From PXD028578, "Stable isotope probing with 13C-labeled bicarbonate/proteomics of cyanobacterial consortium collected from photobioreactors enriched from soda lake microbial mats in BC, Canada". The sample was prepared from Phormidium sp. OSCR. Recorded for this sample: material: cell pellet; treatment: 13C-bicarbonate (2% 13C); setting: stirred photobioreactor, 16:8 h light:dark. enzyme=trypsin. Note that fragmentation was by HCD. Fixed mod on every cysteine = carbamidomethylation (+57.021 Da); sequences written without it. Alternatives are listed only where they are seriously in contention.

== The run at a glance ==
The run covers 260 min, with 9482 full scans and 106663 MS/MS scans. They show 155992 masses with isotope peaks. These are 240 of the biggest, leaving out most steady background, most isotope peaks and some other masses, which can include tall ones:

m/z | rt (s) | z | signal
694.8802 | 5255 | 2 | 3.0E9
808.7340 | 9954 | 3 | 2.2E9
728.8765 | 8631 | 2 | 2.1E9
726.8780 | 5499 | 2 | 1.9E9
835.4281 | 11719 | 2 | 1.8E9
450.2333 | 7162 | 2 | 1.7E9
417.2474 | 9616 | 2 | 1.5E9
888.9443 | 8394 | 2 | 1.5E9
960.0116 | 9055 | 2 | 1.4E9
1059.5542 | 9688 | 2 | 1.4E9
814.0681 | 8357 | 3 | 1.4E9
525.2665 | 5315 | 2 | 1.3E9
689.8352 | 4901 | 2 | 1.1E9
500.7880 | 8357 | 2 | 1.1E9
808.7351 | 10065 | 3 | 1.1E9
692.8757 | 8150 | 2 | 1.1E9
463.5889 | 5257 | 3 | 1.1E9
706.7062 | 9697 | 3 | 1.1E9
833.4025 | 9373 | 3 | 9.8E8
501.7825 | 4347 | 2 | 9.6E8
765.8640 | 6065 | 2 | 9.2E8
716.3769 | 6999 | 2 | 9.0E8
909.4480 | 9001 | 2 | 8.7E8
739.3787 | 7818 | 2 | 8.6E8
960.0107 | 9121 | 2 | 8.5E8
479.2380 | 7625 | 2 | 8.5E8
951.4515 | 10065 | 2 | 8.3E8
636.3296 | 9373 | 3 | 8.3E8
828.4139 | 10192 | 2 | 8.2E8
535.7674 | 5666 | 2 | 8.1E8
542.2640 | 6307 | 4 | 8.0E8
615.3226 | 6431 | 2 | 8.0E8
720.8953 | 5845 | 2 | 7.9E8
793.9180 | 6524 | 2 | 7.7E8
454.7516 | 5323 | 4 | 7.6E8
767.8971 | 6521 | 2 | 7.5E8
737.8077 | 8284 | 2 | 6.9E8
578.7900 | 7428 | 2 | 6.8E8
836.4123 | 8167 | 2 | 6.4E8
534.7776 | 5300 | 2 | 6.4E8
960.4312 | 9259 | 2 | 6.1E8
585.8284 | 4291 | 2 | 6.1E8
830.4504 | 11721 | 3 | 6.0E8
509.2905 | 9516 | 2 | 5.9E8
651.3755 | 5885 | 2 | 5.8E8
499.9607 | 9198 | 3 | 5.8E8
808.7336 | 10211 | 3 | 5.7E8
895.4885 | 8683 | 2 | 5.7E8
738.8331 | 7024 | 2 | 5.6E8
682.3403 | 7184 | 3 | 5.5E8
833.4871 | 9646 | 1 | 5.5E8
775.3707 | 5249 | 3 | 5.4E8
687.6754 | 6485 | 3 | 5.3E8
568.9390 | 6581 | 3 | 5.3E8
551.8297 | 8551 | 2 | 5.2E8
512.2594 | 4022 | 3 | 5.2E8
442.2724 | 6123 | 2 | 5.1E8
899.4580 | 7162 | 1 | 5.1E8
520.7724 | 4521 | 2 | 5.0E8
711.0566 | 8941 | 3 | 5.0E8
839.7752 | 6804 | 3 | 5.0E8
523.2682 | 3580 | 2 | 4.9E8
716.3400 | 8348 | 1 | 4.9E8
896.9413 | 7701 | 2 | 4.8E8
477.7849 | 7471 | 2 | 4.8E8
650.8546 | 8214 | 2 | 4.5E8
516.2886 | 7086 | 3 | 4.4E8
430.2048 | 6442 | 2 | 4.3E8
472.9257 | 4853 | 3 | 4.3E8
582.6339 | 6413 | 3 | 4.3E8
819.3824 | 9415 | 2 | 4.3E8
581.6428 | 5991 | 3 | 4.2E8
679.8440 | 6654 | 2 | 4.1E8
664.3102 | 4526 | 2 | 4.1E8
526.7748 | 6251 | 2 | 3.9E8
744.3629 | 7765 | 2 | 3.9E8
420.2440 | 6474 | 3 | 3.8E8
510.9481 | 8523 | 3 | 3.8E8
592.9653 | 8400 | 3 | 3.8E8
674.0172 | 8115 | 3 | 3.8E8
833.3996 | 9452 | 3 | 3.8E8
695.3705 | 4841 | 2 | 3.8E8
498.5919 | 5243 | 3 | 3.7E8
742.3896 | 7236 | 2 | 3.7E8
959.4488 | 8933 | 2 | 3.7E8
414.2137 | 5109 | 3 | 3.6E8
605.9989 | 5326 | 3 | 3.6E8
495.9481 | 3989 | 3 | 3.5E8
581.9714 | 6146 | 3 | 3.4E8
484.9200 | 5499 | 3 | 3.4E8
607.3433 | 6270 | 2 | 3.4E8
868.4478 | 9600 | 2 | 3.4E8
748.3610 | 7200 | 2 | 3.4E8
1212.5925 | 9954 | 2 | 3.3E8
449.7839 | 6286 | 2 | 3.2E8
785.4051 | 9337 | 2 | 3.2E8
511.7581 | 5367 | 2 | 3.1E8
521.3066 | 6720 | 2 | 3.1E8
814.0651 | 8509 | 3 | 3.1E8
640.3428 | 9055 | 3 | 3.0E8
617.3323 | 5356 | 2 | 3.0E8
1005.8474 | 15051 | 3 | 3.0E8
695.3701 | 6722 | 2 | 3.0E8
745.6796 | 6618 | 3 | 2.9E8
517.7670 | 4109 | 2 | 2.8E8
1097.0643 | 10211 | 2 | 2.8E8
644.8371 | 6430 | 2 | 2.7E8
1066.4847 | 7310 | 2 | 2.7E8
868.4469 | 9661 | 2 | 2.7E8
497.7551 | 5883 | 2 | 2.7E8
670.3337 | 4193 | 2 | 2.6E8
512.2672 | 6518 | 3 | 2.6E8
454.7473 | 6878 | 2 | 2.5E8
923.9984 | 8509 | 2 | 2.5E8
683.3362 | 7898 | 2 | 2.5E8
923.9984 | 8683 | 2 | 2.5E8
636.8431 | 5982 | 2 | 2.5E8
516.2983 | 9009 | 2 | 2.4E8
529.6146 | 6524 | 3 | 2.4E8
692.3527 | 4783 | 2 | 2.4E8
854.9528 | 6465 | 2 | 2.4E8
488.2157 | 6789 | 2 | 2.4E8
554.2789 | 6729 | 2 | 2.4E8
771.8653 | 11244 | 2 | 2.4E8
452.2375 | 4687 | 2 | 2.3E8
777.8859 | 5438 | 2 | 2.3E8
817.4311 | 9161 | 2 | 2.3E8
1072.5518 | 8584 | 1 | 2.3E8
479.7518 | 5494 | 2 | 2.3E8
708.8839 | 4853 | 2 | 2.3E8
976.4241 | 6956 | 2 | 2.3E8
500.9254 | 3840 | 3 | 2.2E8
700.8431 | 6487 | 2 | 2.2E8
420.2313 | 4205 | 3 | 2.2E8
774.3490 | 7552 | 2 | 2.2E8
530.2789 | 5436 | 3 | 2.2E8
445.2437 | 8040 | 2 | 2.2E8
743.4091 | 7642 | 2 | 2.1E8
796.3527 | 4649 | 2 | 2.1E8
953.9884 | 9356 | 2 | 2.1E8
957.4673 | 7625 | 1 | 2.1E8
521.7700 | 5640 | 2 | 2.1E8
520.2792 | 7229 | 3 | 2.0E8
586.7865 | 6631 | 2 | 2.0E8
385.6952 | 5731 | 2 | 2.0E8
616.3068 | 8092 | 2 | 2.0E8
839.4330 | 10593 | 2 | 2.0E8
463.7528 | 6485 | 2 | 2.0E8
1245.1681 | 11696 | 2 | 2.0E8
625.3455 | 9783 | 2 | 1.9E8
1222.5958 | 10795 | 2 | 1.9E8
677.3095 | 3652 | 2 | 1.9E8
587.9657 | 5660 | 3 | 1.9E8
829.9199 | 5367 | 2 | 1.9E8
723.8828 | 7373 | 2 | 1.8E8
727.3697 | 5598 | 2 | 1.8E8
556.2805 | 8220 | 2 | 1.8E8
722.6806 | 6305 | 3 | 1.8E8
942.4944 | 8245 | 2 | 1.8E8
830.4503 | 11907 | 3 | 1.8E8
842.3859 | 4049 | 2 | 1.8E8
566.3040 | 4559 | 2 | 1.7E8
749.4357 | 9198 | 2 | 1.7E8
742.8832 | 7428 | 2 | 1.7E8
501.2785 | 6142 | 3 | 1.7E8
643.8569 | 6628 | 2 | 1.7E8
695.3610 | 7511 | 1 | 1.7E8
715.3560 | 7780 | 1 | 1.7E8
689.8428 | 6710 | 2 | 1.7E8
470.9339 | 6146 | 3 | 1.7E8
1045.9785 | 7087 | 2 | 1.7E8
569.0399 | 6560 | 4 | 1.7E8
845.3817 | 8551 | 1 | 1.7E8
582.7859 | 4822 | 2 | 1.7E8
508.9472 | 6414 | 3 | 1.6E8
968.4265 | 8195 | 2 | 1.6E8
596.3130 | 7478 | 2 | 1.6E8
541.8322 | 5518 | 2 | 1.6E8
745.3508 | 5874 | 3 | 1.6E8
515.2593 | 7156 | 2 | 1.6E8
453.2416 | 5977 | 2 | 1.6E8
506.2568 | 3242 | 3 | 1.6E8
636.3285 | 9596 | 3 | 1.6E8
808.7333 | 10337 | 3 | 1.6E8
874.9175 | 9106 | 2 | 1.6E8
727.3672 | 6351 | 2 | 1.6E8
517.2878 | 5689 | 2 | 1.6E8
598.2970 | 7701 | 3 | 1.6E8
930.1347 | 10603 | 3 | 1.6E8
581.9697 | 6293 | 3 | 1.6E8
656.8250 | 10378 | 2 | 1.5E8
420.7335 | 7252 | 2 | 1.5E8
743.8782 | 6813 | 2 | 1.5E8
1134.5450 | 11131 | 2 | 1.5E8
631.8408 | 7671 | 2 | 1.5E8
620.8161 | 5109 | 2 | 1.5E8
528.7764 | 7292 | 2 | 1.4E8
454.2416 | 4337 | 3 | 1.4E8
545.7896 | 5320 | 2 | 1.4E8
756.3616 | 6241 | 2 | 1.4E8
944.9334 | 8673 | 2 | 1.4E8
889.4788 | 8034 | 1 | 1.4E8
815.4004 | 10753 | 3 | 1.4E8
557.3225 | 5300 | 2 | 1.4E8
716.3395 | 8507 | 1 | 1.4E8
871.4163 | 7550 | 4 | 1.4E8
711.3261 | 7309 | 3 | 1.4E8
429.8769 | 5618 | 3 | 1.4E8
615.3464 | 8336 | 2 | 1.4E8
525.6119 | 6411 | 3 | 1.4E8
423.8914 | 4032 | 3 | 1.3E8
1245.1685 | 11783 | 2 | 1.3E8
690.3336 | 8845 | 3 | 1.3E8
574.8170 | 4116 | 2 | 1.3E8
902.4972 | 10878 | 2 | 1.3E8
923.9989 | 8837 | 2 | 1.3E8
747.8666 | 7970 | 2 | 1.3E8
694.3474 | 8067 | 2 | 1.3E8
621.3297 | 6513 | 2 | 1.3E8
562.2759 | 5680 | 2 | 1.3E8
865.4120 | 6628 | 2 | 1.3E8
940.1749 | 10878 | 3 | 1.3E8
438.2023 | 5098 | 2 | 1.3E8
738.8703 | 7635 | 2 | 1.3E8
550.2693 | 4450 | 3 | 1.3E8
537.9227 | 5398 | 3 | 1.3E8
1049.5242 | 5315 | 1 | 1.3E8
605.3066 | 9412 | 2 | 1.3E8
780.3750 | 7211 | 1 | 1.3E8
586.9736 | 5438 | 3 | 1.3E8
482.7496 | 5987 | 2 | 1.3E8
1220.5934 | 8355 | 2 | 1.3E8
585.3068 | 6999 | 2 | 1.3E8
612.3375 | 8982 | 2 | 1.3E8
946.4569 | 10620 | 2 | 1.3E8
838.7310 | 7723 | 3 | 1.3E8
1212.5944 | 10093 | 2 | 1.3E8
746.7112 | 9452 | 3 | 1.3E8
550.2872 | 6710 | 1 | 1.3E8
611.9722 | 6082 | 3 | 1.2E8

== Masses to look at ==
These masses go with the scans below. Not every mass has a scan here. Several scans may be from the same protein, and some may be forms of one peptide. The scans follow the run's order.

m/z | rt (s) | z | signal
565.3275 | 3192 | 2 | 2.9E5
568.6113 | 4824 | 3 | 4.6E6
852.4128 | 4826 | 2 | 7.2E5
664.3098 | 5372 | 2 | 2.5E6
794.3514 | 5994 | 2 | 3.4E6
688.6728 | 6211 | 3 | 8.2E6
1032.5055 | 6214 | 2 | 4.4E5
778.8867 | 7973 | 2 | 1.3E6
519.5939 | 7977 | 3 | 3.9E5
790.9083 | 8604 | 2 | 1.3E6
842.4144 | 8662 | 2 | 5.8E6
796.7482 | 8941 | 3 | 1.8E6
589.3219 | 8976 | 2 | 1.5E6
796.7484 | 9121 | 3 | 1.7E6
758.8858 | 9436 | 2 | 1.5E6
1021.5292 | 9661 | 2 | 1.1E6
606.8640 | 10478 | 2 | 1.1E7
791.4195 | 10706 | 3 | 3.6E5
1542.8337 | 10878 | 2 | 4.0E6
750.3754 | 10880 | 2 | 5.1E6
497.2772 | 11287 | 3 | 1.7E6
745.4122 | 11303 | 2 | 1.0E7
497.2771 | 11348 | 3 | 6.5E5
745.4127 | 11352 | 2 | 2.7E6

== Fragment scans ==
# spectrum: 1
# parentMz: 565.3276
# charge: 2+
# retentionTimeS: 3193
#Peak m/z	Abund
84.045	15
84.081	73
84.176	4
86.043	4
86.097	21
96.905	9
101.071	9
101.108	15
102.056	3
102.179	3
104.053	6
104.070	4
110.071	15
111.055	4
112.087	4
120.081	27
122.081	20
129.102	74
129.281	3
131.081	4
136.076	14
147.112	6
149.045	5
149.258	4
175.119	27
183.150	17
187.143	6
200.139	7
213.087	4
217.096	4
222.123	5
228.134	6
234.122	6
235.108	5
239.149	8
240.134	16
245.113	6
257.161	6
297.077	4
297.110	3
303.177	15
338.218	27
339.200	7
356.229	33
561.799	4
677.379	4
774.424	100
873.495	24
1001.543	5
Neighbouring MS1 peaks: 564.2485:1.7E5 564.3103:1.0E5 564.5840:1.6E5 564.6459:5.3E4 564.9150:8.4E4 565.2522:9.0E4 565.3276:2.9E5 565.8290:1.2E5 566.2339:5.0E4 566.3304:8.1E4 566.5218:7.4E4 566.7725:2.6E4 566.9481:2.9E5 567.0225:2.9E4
Interpretation: KQVPVFQQR
Certainty: almost certain
Interpreted peaks:
| m/z | ion |
|---|---|
| 175.119 | y1 |
| 303.177 | y2 |
| 774.424 | y6 |
| 873.495 | y7 |
| 1001.543 | y8 |
| 257.161 | b2 |
| 356.229 | b3 |
| 239.149 | b2-H2O |
| 240.134 | b2-NH3 |
| 338.218 | b3-H2O |
| 339.200 | b3-NH3 |
| 101.108 | a1 |
| 200.139 | internal-QV-CO |
| 228.134 | internal-QV |
| 84.045 | imm Q-NH3 |
| 84.081 | imm K-NH3 |
| 101.071 | imm Q |
| 112.087 | imm R-NH3 |
| 120.081 | imm F |

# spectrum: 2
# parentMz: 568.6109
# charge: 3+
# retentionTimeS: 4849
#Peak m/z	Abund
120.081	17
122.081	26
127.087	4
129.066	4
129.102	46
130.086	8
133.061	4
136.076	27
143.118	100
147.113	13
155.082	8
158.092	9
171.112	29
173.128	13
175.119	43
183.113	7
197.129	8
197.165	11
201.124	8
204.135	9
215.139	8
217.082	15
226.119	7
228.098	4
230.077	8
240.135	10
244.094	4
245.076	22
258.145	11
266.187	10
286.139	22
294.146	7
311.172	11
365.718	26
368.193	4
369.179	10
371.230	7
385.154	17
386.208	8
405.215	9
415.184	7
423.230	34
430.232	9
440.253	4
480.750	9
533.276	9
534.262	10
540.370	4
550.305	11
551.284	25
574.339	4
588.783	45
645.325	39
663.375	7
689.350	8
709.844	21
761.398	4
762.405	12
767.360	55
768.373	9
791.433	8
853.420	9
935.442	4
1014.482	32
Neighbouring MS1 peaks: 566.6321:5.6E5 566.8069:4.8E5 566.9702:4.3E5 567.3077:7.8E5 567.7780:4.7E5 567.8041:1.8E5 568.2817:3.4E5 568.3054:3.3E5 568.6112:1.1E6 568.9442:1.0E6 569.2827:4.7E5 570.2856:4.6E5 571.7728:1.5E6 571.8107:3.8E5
Interpretation: GLDELSEDDRQTVAR
Certainty: almost certain
Interpreted peaks:
| m/z | ion |
|---|---|
| 175.119 | y1 |
| 365.718 | y6^2 |
| 423.230 | y7^2 |
| 480.750 | y8^2 |
| 588.783 | y10^2 |
| 645.325 | y11^2 |
| 709.844 | y12^2 |
| 767.360 | y13^2 |
| 171.112 | b2 |
| 286.139 | b3 |
| 415.184 | b4 |
| 158.092 | y1-NH3 |
| 143.118 | a2 |
| 258.145 | a3 |
| 173.128 | internal-LS-CO |
| 183.113 | internal-LS-H2O |
| 201.124 | internal-LS |
| 217.082 | internal-SE |
| 245.076 | internal-DE |

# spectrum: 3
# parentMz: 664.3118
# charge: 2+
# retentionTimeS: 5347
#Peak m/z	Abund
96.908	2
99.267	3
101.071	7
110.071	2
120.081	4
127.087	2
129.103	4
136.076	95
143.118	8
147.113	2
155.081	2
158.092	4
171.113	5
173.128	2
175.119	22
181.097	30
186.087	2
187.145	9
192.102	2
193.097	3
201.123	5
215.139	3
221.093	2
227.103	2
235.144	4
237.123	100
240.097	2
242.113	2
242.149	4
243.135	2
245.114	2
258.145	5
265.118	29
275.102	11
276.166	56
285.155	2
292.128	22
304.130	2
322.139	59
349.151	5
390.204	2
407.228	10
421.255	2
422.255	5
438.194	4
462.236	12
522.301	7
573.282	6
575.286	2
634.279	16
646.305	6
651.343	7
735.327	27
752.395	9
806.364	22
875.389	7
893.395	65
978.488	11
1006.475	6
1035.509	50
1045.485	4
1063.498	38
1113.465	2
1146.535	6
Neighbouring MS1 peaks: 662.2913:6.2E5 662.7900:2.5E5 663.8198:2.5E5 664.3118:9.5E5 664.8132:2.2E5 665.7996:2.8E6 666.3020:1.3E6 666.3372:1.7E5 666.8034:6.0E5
Interpretation: TYGLSATGDADTR
Certainty: almost certain
Interpreted peaks:
| m/z | ion |
|---|---|
| 175.119 | y1 |
| 276.166 | y2 |
| 634.279 | y6 |
| 735.327 | y7 |
| 806.364 | y8 |
| 893.395 | y9 |
| 1006.475 | y10 |
| 1063.498 | y11 |
| 265.118 | b2 |
| 322.139 | b3 |
| 158.092 | y1-NH3 |
| 875.389 | y9-H2O |
| 438.194 | y9-H2O^2 |
| 1045.485 | y11-H2O |
| 304.130 | b3-H2O |
| 575.286 | b6-H2O |
| 237.123 | a2 |
| 143.118 | internal-GL-CO |
| 171.113 | internal-GL |
| 173.128 | internal-LS-CO |
| 193.097 | internal-YG-CO |
| 201.123 | internal-LS |
| 221.093 | internal-YG |
| 258.145 | internal-GLS |
| 136.076 | imm Y |

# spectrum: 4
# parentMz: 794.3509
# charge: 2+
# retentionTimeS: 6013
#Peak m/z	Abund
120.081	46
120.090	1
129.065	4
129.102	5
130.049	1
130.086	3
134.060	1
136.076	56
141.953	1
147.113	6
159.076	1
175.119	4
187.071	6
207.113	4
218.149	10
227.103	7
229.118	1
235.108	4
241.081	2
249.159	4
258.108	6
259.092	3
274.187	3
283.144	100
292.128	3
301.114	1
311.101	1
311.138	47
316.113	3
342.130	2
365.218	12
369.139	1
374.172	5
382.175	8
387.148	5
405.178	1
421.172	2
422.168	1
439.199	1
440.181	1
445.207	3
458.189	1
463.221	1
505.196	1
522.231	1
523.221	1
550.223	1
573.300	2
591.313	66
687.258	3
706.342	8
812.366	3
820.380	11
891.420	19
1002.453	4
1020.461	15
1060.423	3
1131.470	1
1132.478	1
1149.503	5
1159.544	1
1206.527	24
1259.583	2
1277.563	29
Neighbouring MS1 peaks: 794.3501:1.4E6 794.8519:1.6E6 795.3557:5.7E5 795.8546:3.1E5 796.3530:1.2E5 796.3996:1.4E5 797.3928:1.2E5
Interpretation: FYAGEEANDPEFAK
Certainty: almost certain
Interpreted peaks:
| m/z | ion |
|---|---|
| 147.113 | y1 |
| 218.149 | y2 |
| 365.218 | y3 |
| 591.313 | y5 |
| 706.342 | y6 |
| 820.380 | y7 |
| 891.420 | y8 |
| 1020.461 | y9 |
| 1149.503 | y10 |
| 1206.527 | y11 |
| 1277.563 | y12 |
| 311.138 | b2 |
| 382.175 | b3 |
| 439.199 | b4 |
| 129.102 | y1-H2O |
| 130.086 | y1-NH3 |
| 573.300 | y5-H2O |
| 1002.453 | y9-H2O |
| 1132.478 | y10-NH3 |
| 550.223 | b5-H2O |
| 283.144 | a2 |
| 129.065 | internal-AG |
| 159.076 | internal-GE-CO |
| 187.071 | internal-GE |
| 207.113 | internal-YA-CO |
| 227.103 | internal-PE |
| 235.108 | internal-YA |
| 241.081 | internal-EE-H2O |
| 258.108 | internal-AGE |
| 259.092 | internal-EE |
| 292.128 | internal-YAG |
| 301.114 | internal-AND |
| 316.113 | internal-GEE |
| 342.130 | internal-DPE |
| 374.172 | internal-PEF |
| 387.148 | internal-AGEE |
| 421.172 | internal-YAGE |
| 445.207 | internal-PEFA |
| 120.081 | imm F |
| 136.076 | imm Y |

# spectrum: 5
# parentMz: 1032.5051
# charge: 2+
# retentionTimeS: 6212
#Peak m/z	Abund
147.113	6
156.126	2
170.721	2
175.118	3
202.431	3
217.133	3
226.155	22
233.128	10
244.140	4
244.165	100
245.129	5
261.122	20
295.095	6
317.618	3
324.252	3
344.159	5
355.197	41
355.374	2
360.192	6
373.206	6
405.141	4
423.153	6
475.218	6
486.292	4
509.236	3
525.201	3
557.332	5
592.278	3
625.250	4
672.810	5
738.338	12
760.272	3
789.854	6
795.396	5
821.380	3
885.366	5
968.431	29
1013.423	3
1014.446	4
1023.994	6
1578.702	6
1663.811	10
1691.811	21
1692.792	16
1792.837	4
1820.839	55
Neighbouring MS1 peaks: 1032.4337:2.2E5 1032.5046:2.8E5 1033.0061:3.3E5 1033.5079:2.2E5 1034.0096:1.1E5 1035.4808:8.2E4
Interpretation: PYVDEEGGRLNNYAIEPK
Certainty: almost certain
Interpreted peaks:
| m/z | ion |
|---|---|
| 147.113 | y1 |
| 244.165 | y2 |
| 373.206 | y3 |
| 486.292 | y4 |
| 557.332 | y5 |
| 795.396 | y14^2 |
| 261.122 | b2 |
| 360.192 | b3 |
| 475.218 | b4 |
| 672.810 | b12^2 |
| 1578.702 | b14 |
| 789.854 | b14^2 |
| 1691.811 | b15 |
| 1820.839 | b16 |
| 226.155 | y2-H2O |
| 355.197 | y3-H2O |
| 233.128 | a2 |
| 1663.811 | a15 |
| 1792.837 | a16 |
| 1023.994 | prec-NH3^2 |

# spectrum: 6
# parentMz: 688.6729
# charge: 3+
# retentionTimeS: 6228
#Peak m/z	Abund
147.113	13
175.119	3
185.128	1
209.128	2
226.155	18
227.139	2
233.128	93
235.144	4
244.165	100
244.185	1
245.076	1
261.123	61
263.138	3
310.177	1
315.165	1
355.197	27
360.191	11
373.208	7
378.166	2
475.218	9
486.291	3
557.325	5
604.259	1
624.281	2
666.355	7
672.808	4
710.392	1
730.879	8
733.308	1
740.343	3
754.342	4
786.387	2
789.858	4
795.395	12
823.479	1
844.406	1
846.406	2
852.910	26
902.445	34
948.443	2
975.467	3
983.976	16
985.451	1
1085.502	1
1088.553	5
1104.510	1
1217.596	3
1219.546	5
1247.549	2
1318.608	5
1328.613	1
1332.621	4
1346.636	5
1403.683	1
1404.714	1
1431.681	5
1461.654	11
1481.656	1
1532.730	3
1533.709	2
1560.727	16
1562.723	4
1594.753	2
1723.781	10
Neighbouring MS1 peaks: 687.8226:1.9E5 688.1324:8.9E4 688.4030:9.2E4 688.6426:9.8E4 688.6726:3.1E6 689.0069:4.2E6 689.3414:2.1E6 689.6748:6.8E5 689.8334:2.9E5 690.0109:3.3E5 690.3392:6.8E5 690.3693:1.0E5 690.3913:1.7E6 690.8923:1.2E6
The same neutral mass as scan 5, in a different charge state and at about the same time. Shared peaks include scan 5's b12^2, b14^2, y1, y2, y3, y4, y5 and y14^2.
Interpretation: PYVDEEGGRLNNYAIEPK
Certainty: almost certain
Interpreted peaks:
| m/z | ion |
|---|---|
| 147.113 | y1 |
| 244.165 | y2 |
| 373.208 | y3 |
| 486.291 | y4 |
| 557.325 | y5 |
| 666.355 | y12^2 |
| 730.879 | y13^2 |
| 795.395 | y14^2 |
| 852.910 | y15^2 |
| 902.445 | y16^2 |
| 983.976 | y17^2 |
| 261.123 | b2 |
| 360.191 | b3 |
| 475.218 | b4 |
| 604.259 | b5 |
| 733.308 | b6 |
| 672.808 | b12^2 |
| 754.342 | b13^2 |
| 789.858 | b14^2 |
| 846.406 | b15^2 |
| 226.155 | y2-H2O |
| 227.139 | y2-NH3 |
| 355.197 | y3-H2O |
| 786.387 | y14-H2O^2 |
| 975.467 | y17-NH3^2 |
| 233.128 | a2 |
| 185.128 | internal-AI |
| 235.144 | internal-YV-CO |
| 245.076 | internal-DE |
| 263.138 | internal-YV |
| 378.166 | internal-YVD |

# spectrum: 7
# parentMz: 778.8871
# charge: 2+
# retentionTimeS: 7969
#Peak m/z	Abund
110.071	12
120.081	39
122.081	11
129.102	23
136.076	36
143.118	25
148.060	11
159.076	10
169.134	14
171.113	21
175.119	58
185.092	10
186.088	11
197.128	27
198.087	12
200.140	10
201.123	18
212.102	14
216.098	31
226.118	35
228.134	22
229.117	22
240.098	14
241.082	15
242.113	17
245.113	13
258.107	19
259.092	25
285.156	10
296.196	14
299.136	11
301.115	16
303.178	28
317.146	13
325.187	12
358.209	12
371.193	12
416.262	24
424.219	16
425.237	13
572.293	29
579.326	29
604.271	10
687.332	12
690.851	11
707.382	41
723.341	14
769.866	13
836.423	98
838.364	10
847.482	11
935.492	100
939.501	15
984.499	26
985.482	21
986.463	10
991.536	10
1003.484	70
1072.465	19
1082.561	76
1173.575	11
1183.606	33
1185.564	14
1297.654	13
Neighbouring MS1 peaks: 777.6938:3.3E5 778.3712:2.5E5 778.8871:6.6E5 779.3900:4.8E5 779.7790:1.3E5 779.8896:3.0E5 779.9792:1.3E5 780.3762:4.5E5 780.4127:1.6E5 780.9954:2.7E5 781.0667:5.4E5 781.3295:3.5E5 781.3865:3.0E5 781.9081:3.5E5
Interpretation: ASTNTFVEQYLQR
Certainty: almost certain
Interpreted peaks:
| m/z | ion |
|---|---|
| 175.119 | y1 |
| 303.178 | y2 |
| 416.262 | y3 |
| 579.326 | y4 |
| 707.382 | y5 |
| 836.423 | y6 |
| 935.492 | y7 |
| 1082.561 | y8 |
| 1183.606 | y9 |
| 1297.654 | y10 |
| 159.076 | b2 |
| 690.851 | y11-H2O^2 |
| 242.113 | b3-H2O |
| 604.271 | b6-H2O |
| 198.087 | internal-TN-H2O |
| 201.123 | internal-VE-CO |
| 216.098 | internal-TN |
| 229.117 | internal-VE |
| 240.098 | internal-EQ-H2O |
| 258.107 | internal-EQ |
| 299.136 | internal-TNT-H2O |
| 317.146 | internal-TNT |
| 120.081 | imm F |
| 136.076 | imm Y |

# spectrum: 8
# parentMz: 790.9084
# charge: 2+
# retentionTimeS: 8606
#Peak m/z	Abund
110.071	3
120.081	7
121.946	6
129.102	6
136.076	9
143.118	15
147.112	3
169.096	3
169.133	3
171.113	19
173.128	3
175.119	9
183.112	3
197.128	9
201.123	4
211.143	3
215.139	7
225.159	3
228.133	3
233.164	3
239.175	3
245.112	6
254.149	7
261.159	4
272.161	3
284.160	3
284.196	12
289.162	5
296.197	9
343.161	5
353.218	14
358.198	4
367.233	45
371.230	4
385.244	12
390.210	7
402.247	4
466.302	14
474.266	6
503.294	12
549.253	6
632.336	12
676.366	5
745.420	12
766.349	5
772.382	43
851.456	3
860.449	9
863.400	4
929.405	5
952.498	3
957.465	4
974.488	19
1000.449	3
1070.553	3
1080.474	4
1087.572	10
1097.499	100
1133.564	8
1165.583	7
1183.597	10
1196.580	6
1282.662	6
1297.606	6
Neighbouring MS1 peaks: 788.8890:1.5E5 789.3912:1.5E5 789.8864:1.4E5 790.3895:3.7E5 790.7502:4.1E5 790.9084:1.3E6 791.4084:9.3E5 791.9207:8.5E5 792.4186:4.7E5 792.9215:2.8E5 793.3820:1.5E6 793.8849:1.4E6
Interpretation: no reliable match

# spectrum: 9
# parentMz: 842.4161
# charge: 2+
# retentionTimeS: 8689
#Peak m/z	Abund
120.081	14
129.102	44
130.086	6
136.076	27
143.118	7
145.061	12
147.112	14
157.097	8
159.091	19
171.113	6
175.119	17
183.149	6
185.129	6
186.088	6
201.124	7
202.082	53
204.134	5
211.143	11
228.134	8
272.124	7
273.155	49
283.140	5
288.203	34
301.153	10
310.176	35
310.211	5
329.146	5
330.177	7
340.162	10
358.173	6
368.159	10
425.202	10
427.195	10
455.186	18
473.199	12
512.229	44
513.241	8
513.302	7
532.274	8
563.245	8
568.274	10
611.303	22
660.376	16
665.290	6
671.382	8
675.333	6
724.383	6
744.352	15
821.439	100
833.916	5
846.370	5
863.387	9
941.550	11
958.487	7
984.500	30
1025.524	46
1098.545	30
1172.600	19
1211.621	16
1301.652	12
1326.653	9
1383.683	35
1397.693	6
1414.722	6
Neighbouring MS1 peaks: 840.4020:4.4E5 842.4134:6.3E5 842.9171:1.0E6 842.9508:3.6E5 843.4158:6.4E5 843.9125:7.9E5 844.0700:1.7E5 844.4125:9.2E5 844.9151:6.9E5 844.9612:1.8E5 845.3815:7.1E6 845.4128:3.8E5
Interpretation: SGGVGDLNYPLVSDYK
Certainty: almost certain
Interpreted peaks:
| m/z | ion |
|---|---|
| 147.112 | y1 |
| 310.176 | y2 |
| 425.202 | y3 |
| 512.229 | y4 |
| 611.303 | y5 |
| 724.383 | y6 |
| 821.439 | y7 |
| 984.500 | y8 |
| 1098.545 | y9 |
| 1211.621 | y10 |
| 1326.653 | y11 |
| 1383.683 | y12 |
| 145.061 | b2 |
| 202.082 | b3 |
| 301.153 | b4 |
| 358.173 | b5 |
| 473.199 | b6 |
| 863.387 | b9 |
| 1172.600 | b12 |
| 129.102 | y1-H2O |
| 130.086 | y1-NH3 |
| 283.140 | b4-H2O |
| 340.162 | b5-H2O |
| 455.186 | b6-H2O |
| 568.274 | b7-H2O |
| 846.370 | b9-NH3 |
| 273.155 | a4 |
| 330.177 | a5 |
| 157.097 | internal-GV |
| 183.149 | internal-PL-CO |
| 211.143 | internal-PL |
| 228.134 | internal-LN |
| 272.124 | internal-VGD |
| 310.211 | internal-PLV |
| 329.146 | internal-GVGD |
| 675.333 | internal-PLVSDY |
| 136.076 | imm Y |

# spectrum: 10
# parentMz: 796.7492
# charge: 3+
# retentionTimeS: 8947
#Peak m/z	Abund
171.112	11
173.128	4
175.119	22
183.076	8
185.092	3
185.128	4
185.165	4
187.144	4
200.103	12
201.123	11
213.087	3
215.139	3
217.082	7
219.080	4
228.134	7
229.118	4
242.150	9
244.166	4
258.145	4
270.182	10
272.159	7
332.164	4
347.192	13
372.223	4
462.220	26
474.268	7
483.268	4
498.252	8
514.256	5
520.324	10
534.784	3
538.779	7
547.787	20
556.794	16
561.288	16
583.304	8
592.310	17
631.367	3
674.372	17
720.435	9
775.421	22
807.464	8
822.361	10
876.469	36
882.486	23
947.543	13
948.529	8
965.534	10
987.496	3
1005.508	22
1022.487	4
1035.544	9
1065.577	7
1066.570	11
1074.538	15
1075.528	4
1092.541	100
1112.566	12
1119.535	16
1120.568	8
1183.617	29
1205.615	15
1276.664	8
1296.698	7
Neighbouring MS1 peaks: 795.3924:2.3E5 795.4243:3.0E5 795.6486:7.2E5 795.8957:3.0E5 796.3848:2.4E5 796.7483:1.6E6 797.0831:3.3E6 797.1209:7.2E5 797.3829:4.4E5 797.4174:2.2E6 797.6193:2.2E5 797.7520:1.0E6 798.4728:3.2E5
Interpretation: VGILHSLSGTM(ox)AISETTLVDAEK
Certainty: almost certain
Interpreted peaks:
| m/z | ion |
|---|---|
| 347.192 | y3 |
| 462.220 | y4 |
| 561.288 | y5 |
| 674.372 | y6 |
| 775.421 | y7 |
| 876.469 | y8 |
| 1005.508 | y9 |
| 1092.541 | y10 |
| 1205.615 | y11 |
| 1276.664 | y12 |
| 270.182 | b3 |
| 520.324 | b5 |
| 720.435 | b7 |
| 807.464 | b8 |
| 965.534 | b10 |
| 483.268 | b10^2 |
| 1112.566 | b11 |
| 556.794 | b11^2 |
| 1183.617 | b12 |
| 592.310 | b12^2 |
| 1296.698 | b13 |
| 258.145 | y2-H2O |
| 987.496 | y9-H2O |
| 1074.538 | y10-H2O |
| 1075.528 | y10-NH3 |
| 474.268 | b10-H2O^2 |
| 547.787 | b11-H2O^2 |
| 583.304 | b12-H2O^2 |
| 171.112 | internal-GI |
| 173.128 | internal-SL-CO |
| 185.128 | internal-AI |
| 187.144 | internal-TL-CO |
| 201.123 | internal-SL |
| 215.139 | internal-TL |
| 217.082 | internal-SE |
| 219.080 | internal-M(ox)A |
| 272.159 | internal-AIS |
| 332.164 | internal-M(ox)AI |

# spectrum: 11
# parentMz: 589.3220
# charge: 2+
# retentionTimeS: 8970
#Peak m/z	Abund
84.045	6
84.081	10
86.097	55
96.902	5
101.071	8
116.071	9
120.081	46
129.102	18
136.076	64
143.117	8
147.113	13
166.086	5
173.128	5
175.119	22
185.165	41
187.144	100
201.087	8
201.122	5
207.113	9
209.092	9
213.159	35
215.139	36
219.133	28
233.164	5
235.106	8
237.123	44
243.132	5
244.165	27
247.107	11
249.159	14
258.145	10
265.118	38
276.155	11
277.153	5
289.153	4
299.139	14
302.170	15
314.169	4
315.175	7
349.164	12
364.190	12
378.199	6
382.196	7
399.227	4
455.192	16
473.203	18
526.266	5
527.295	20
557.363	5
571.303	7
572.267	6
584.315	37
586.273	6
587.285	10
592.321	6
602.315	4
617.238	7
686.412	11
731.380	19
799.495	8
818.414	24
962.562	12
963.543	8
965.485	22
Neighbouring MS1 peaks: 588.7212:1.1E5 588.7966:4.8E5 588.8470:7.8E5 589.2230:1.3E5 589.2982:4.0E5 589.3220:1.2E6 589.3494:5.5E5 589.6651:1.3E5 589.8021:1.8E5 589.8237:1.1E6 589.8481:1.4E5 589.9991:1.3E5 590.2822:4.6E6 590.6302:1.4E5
Interpretation: VLFSFGPPGTR
Certainty: almost certain
Interpreted peaks:
| m/z | ion |
|---|---|
| 175.119 | y1 |
| 527.295 | y5 |
| 584.315 | y6 |
| 731.380 | y7 |
| 818.414 | y8 |
| 965.485 | y9 |
| 213.159 | b2 |
| 315.175 | y3-H2O |
| 185.165 | a2 |
| 86.097 | imm L/I |
| 120.081 | imm F |
Another precursor seems to contribute: TLYLETIVPK (2+), giving y1 147.113, b2 215.139, y2 244.165, b3 378.199, y5 557.363, y6 686.412, y7 799.495, y8 962.562

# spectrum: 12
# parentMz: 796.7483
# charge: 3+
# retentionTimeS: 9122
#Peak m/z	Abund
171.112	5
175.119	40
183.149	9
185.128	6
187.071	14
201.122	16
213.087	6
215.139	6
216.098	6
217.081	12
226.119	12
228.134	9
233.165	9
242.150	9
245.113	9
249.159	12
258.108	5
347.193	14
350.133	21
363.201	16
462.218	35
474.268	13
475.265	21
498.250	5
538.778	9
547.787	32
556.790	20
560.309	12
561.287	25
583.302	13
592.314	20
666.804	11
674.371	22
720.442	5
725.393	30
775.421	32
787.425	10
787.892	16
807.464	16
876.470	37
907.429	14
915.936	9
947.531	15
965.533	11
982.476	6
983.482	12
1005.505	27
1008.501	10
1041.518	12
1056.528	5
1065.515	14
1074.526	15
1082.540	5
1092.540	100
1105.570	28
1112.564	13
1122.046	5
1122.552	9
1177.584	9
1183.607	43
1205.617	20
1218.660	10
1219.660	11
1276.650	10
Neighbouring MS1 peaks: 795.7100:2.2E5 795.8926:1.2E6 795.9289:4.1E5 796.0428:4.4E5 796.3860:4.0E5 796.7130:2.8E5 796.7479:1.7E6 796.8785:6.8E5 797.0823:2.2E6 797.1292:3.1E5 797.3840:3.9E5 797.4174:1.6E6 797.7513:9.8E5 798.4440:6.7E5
Same precursor as scan 10, but 3 min later. The peaks in common include scan 10's y5, y6, y7, y8, y9, y10, y11 and y12.
Interpretation: VGILHSLSGTM(ox)AISETTLVDAEK
Certainty: almost certain
Interpreted peaks:
| m/z | ion |
|---|---|
| 347.193 | y3 |
| 462.218 | y4 |
| 561.287 | y5 |
| 674.371 | y6 |
| 775.421 | y7 |
| 876.470 | y8 |
| 1005.505 | y9 |
| 1092.540 | y10 |
| 1205.617 | y11 |
| 1276.650 | y12 |
| 720.442 | b7 |
| 807.464 | b8 |
| 965.533 | b10 |
| 1112.564 | b11 |
| 556.790 | b11^2 |
| 1183.607 | b12 |
| 592.314 | b12^2 |
| 1074.526 | y10-H2O |
| 947.531 | b10-H2O |
| 474.268 | b10-H2O^2 |
| 547.787 | b11-H2O^2 |
| 583.302 | b12-H2O^2 |
| 171.112 | internal-GI |
| 185.128 | internal-AI |
| 187.071 | internal-DA |
| 201.122 | internal-SL |
| 215.139 | internal-TL |
| 217.081 | internal-SE |

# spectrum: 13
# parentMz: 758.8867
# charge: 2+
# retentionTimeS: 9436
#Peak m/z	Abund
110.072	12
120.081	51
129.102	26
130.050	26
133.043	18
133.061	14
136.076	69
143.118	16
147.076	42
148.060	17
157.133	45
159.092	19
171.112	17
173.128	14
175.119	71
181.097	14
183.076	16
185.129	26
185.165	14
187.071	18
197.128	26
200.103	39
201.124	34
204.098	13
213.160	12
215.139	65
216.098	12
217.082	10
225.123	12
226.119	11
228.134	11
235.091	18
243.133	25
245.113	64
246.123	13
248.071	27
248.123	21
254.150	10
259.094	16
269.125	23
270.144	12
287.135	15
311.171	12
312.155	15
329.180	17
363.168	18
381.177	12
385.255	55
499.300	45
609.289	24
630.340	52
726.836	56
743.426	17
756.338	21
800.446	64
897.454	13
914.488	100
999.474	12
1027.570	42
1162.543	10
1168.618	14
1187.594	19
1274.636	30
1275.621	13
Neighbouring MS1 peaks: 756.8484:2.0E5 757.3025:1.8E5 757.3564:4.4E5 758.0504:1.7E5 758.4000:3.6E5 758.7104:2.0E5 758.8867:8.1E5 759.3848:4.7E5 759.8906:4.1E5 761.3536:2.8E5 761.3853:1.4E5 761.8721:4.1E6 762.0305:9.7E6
Interpretation: none found

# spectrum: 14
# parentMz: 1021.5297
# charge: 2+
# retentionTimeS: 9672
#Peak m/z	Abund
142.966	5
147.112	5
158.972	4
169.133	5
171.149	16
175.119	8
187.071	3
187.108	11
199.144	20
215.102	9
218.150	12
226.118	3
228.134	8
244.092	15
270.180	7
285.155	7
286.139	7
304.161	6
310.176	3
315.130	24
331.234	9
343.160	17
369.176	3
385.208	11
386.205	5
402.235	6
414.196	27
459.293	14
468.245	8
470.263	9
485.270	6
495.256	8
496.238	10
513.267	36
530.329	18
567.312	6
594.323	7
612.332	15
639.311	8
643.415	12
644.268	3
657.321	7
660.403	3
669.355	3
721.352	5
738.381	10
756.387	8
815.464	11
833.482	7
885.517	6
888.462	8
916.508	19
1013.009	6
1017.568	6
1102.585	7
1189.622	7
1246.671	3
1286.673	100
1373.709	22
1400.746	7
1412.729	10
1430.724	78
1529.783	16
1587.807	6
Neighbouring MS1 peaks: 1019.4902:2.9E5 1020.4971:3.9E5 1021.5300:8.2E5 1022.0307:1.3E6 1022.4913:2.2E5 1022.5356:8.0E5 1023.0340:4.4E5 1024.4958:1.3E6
Interpretation: VVADQVGSPSWTGDIAGAIAK
Certainty: almost certain
Interpreted peaks:
| m/z | ion |
|---|---|
| 147.112 | y1 |
| 218.150 | y2 |
| 331.234 | y3 |
| 459.293 | y5 |
| 530.329 | y6 |
| 643.415 | y7 |
| 815.464 | y9 |
| 916.508 | y10 |
| 1102.585 | y11 |
| 1189.622 | y12 |
| 1286.673 | y13 |
| 1373.709 | y14 |
| 1430.724 | y15 |
| 1529.783 | y16 |
| 199.144 | b2 |
| 270.180 | b3 |
| 385.208 | b4 |
| 513.267 | b5 |
| 612.332 | b6 |
| 669.355 | b7 |
| 756.387 | b8 |
| 1412.729 | y15-H2O |
| 495.256 | b5-H2O |
| 496.238 | b5-NH3 |
| 594.323 | b6-H2O |
| 738.381 | b8-H2O |
| 171.149 | a2 |
| 485.270 | a5 |
| 1013.009 | prec-NH3^2 |
| 187.071 | internal-AD |
| 228.134 | internal-QV |
| 244.092 | internal-DQ |
| 285.155 | internal-QVG |
| 286.139 | internal-VAD |
| 315.130 | internal-ADQ |
| 343.160 | internal-DQV |
| 414.196 | internal-VADQ |
| 644.268 | internal-PSWTGD |

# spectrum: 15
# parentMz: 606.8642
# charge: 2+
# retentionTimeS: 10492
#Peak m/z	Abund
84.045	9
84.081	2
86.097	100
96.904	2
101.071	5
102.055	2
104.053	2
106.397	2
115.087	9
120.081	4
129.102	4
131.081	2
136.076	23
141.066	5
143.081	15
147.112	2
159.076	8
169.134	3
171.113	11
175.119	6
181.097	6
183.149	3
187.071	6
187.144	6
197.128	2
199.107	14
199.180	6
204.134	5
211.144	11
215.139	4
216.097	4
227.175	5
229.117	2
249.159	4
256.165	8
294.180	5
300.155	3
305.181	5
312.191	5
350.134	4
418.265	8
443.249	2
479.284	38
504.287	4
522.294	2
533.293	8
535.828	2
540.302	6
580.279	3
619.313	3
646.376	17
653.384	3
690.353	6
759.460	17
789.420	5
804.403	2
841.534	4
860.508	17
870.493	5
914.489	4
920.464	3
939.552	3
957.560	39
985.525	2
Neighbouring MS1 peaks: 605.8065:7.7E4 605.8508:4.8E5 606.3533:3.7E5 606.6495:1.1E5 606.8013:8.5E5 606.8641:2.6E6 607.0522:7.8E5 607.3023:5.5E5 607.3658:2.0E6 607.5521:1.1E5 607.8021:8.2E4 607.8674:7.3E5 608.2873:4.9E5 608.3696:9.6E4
Interpretation: AALPTILDLTGK
Certainty: almost certain
Interpreted peaks:
| m/z | ion |
|---|---|
| 147.112 | y1 |
| 204.134 | y2 |
| 305.181 | y3 |
| 418.265 | y4 |
| 533.293 | y5 |
| 646.376 | y6 |
| 759.460 | y7 |
| 860.508 | y8 |
| 957.560 | y9 |
| 479.284 | y9^2 |
| 535.828 | y10^2 |
| 143.081 | b2 |
| 256.165 | b3 |
| 129.102 | y1-H2O |
| 939.552 | y9-H2O |
| 115.087 | a2 |
| 131.081 | internal-TG-CO |
| 141.066 | internal-TG-H2O |
| 159.076 | internal-TG |
| 171.113 | internal-PT-CO |
| 181.097 | internal-PT-H2O |
| 183.149 | internal-LP-CO |
| 187.144 | internal-TI-CO |
| 197.128 | internal-TI-H2O |
| 199.107 | internal-PT |
| 199.180 | internal-IL-CO |
| 211.144 | internal-LP |
| 215.139 | internal-TI |
| 227.175 | internal-IL |
| 229.117 | internal-LD |
| 294.180 | internal-LPT-H2O |
| 312.191 | internal-LPT |
| 443.249 | internal-TILD |
| 540.302 | internal-PTILD |
| 653.384 | internal-PTILDL |
| 84.081 | imm K-NH3 |
| 86.097 | imm L/I |

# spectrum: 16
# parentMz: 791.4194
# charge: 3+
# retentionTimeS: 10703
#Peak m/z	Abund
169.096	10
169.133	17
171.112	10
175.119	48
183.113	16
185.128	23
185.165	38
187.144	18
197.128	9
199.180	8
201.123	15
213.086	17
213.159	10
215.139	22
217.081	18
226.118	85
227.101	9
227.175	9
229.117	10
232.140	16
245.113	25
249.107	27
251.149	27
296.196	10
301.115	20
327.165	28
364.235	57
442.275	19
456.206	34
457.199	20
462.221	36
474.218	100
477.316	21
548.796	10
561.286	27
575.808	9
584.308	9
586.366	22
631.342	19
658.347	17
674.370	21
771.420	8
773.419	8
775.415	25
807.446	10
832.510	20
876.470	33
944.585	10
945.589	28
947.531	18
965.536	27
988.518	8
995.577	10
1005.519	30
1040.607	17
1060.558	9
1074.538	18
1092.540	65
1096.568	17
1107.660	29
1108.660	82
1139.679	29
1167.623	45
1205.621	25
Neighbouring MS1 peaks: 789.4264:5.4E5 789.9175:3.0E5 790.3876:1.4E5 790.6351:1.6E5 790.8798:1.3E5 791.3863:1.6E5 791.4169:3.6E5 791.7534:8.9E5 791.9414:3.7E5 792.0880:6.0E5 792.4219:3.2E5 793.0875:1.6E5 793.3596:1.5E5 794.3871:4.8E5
Against scan 12, this peptide measures about 15.99 Da lighter. The peaks in common include scan 12's y4, y5, y6, y7, y8, y9, y10 and y11. Shifted by that mass, divided by the ion's charge: that scan's b11 to 1096.568, b11^2 to 548.796, b12 to 1167.623, b12^2 to 584.308.
Interpretation: VGILHSLSGTMAISETTLVDAEK
Certainty: highly likely
Interpreted peaks:
| m/z | ion |
|---|---|
| 462.221 | y4 |
| 561.286 | y5 |
| 674.370 | y6 |
| 775.415 | y7 |
| 876.470 | y8 |
| 1005.519 | y9 |
| 1092.540 | y10 |
| 1205.621 | y11 |
| 965.536 | b10 |
| 1096.568 | b11 |
| 548.796 | b11^2 |
| 1167.623 | b12 |
| 584.308 | b12^2 |
| 1074.538 | y10-H2O |
| 947.531 | b10-H2O |
| 364.235 | internal-ILH |

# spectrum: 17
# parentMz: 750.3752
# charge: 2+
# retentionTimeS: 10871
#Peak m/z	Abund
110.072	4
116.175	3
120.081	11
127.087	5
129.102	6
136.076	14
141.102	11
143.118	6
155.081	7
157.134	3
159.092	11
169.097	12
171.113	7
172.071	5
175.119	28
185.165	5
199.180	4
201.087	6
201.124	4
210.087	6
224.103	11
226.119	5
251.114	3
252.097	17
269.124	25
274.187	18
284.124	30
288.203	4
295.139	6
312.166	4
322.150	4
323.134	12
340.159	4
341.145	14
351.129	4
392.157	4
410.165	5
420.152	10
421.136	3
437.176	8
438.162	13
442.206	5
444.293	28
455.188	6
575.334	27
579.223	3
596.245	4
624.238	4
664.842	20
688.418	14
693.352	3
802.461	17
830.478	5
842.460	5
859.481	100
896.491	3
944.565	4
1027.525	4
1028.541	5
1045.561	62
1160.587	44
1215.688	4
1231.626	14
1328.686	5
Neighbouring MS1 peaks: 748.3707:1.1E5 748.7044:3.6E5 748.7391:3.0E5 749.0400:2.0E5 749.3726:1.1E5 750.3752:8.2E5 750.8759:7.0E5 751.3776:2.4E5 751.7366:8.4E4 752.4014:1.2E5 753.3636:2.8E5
Interpretation: unidentified

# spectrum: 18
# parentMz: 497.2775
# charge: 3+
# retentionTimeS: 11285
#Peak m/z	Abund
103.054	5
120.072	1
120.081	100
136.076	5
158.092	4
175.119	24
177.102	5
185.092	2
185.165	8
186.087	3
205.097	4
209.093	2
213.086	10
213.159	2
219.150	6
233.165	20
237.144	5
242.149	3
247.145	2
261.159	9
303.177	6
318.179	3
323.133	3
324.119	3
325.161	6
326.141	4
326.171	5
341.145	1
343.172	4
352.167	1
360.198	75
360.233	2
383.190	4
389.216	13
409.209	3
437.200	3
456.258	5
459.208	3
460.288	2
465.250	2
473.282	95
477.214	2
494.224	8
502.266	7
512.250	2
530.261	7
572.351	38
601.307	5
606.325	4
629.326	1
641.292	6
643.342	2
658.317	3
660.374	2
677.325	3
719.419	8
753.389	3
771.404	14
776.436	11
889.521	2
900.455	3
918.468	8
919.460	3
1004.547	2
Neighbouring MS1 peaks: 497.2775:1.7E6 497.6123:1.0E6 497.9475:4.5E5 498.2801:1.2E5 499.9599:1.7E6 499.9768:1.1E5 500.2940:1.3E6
Interpretation: FIQPDLGFVLGQR
Certainty: almost certain
Interpreted peaks:
| m/z | ion |
|---|---|
| 175.119 | y1 |
| 303.177 | y2 |
| 360.198 | y3 |
| 473.282 | y4 |
| 237.144 | y4^2 |
| 572.351 | y5 |
| 719.419 | y6 |
| 776.436 | y7 |
| 889.521 | y8 |
| 1004.547 | y9 |
| 261.159 | b2 |
| 389.216 | b3 |
| 771.404 | b7 |
| 918.468 | b8 |
| 158.092 | y1-NH3 |
| 343.172 | y3-NH3 |
| 456.258 | y4-NH3 |
| 606.325 | y11-H2O^2 |
| 753.389 | b7-H2O |
| 900.455 | b8-H2O |
| 233.165 | a2 |
| 177.102 | internal-GF-CO |
| 185.092 | internal-PD-CO |
| 185.165 | internal-VL-CO |
| 186.087 | internal-GQ |
| 205.097 | internal-GF |
| 213.086 | internal-PD |
| 213.159 | internal-VL |
| 219.150 | internal-FV-CO |
| 242.149 | internal-IQ |
| 247.145 | internal-FV |
| 318.179 | internal-LGF |
| 326.171 | internal-PDL |
| 341.145 | internal-QPD |
| 383.190 | internal-PDLG |
| 530.261 | internal-PDLGF |
| 629.326 | internal-PDLGFV |
| 120.081 | imm F |

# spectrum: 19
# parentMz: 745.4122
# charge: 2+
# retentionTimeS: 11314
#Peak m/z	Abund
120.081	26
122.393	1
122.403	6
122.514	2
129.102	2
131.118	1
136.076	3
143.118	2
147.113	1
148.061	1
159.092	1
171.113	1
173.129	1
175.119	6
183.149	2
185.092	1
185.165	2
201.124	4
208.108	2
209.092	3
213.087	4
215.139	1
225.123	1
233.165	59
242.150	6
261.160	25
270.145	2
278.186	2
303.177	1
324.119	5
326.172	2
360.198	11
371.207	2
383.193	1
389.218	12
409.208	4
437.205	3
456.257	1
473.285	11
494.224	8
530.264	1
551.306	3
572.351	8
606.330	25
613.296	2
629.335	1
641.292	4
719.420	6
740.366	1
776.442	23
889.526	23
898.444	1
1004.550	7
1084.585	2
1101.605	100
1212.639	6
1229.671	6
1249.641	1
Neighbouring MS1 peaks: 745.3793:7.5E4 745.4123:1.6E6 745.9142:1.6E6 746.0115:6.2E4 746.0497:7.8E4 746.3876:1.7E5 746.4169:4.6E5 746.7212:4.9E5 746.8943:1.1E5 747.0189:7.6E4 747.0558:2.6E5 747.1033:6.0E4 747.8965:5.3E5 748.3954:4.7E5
The same neutral mass as scan 18, at another charge and at about the same time. The peaks in common include that scan's y2, y3, y4, y5, y6, y7, y8 and y9.
Interpretation: FIQPDLGFVLGQR
Certainty: almost certain
Interpreted peaks:
| m/z | ion |
|---|---|
| 175.119 | y1 |
| 303.177 | y2 |
| 360.198 | y3 |
| 473.285 | y4 |
| 572.351 | y5 |
| 719.420 | y6 |
| 776.442 | y7 |
| 889.526 | y8 |
| 1004.550 | y9 |
| 1101.605 | y10 |
| 551.306 | y10^2 |
| 1229.671 | y11 |
| 261.160 | b2 |
| 389.218 | b3 |
| 456.257 | y4-NH3 |
| 1084.585 | y10-NH3 |
| 1212.639 | y11-NH3 |
| 606.330 | y11-H2O^2 |
| 371.207 | b3-H2O |
| 233.165 | a2 |
| 143.118 | internal-LG-CO |
| 171.113 | internal-LG |
| 185.092 | internal-PD-CO |
| 213.087 | internal-PD |
| 242.150 | internal-IQ |
| 326.172 | internal-PDL |
| 383.193 | internal-PDLG |
| 530.264 | internal-PDLGF |
| 120.081 | imm F |

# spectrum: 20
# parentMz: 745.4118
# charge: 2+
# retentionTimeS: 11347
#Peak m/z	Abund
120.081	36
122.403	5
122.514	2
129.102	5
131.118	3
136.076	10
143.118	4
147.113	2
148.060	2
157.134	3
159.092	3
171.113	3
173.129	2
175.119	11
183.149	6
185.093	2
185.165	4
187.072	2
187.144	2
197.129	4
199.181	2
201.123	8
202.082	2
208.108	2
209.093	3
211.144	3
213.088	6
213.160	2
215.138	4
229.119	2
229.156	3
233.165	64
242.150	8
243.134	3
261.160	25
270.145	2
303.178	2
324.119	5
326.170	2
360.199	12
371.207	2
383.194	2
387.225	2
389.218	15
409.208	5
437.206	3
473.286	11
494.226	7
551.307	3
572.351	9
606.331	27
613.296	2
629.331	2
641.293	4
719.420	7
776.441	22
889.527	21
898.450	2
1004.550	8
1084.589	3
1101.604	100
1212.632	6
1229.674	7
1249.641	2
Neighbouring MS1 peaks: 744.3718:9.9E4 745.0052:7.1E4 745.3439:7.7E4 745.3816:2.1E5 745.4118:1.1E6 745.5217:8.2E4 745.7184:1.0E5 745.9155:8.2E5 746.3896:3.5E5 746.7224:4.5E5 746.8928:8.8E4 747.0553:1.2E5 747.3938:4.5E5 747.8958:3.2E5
The same precursor as scan 19. Shared peaks include scan 19's y5, y6, y7, y8, y9, y10, y10^2 and y11.
Interpretation: FIQPDLGFVLGQR
Certainty: almost certain
Interpreted peaks:
| m/z | ion |
|---|---|
| 175.119 | y1 |
| 303.178 | y2 |
| 360.199 | y3 |
| 473.286 | y4 |
| 572.351 | y5 |
| 719.420 | y6 |
| 776.441 | y7 |
| 889.527 | y8 |
| 1004.550 | y9 |
| 1101.604 | y10 |
| 551.307 | y10^2 |
| 1229.674 | y11 |
| 261.160 | b2 |
| 389.218 | b3 |
| 1212.632 | y11-NH3 |
| 606.331 | y11-H2O^2 |
| 371.207 | b3-H2O |
| 233.165 | a2 |
| 143.118 | internal-LG-CO |
| 171.113 | internal-LG |
| 185.093 | internal-PD-CO |
| 185.165 | internal-VL-CO |
| 201.123 | internal-DL-CO |
| 213.088 | internal-PD |
| 213.160 | internal-VL |
| 229.119 | internal-DL |
| 242.150 | internal-IQ |
| 326.170 | internal-PDL |
| 383.194 | internal-PDLG |
| 629.331 | internal-PDLGFV |
| 120.081 | imm F |

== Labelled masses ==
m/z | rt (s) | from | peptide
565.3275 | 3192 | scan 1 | KQVPVFQQR
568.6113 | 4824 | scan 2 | GLDELSEDDRQTVAR
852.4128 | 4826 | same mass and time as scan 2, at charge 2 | GLDELSEDDRQTVAR
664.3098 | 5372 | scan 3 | TYGLSATGDADTR
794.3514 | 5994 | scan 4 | FYAGEEANDPEFAK
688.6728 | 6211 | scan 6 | PYVDEEGGRLNNYAIEPK
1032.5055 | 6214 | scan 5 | PYVDEEGGRLNNYAIEPK
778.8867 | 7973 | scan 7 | ASTNTFVEQYLQR
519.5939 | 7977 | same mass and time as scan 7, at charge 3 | ASTNTFVEQYLQR
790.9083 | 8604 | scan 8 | unknown
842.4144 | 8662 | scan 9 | SGGVGDLNYPLVSDYK
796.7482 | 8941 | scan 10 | VGILHSLSGTM(ox)AISETTLVDAEK
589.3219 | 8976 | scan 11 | VLFSFGPPGTR
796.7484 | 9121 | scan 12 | VGILHSLSGTM(ox)AISETTLVDAEK
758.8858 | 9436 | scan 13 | unknown
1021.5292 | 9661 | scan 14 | VVADQVGSPSWTGDIAGAIAK
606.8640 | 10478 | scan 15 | AALPTILDLTGK
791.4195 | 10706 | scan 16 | VGILHSLSGTMAISETTLVDAEK
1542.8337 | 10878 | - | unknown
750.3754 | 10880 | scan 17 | unknown
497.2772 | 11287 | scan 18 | FIQPDLGFVLGQR
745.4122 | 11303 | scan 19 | FIQPDLGFVLGQR
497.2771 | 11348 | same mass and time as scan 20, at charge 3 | FIQPDLGFVLGQR
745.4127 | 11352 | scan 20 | FIQPDLGFVLGQR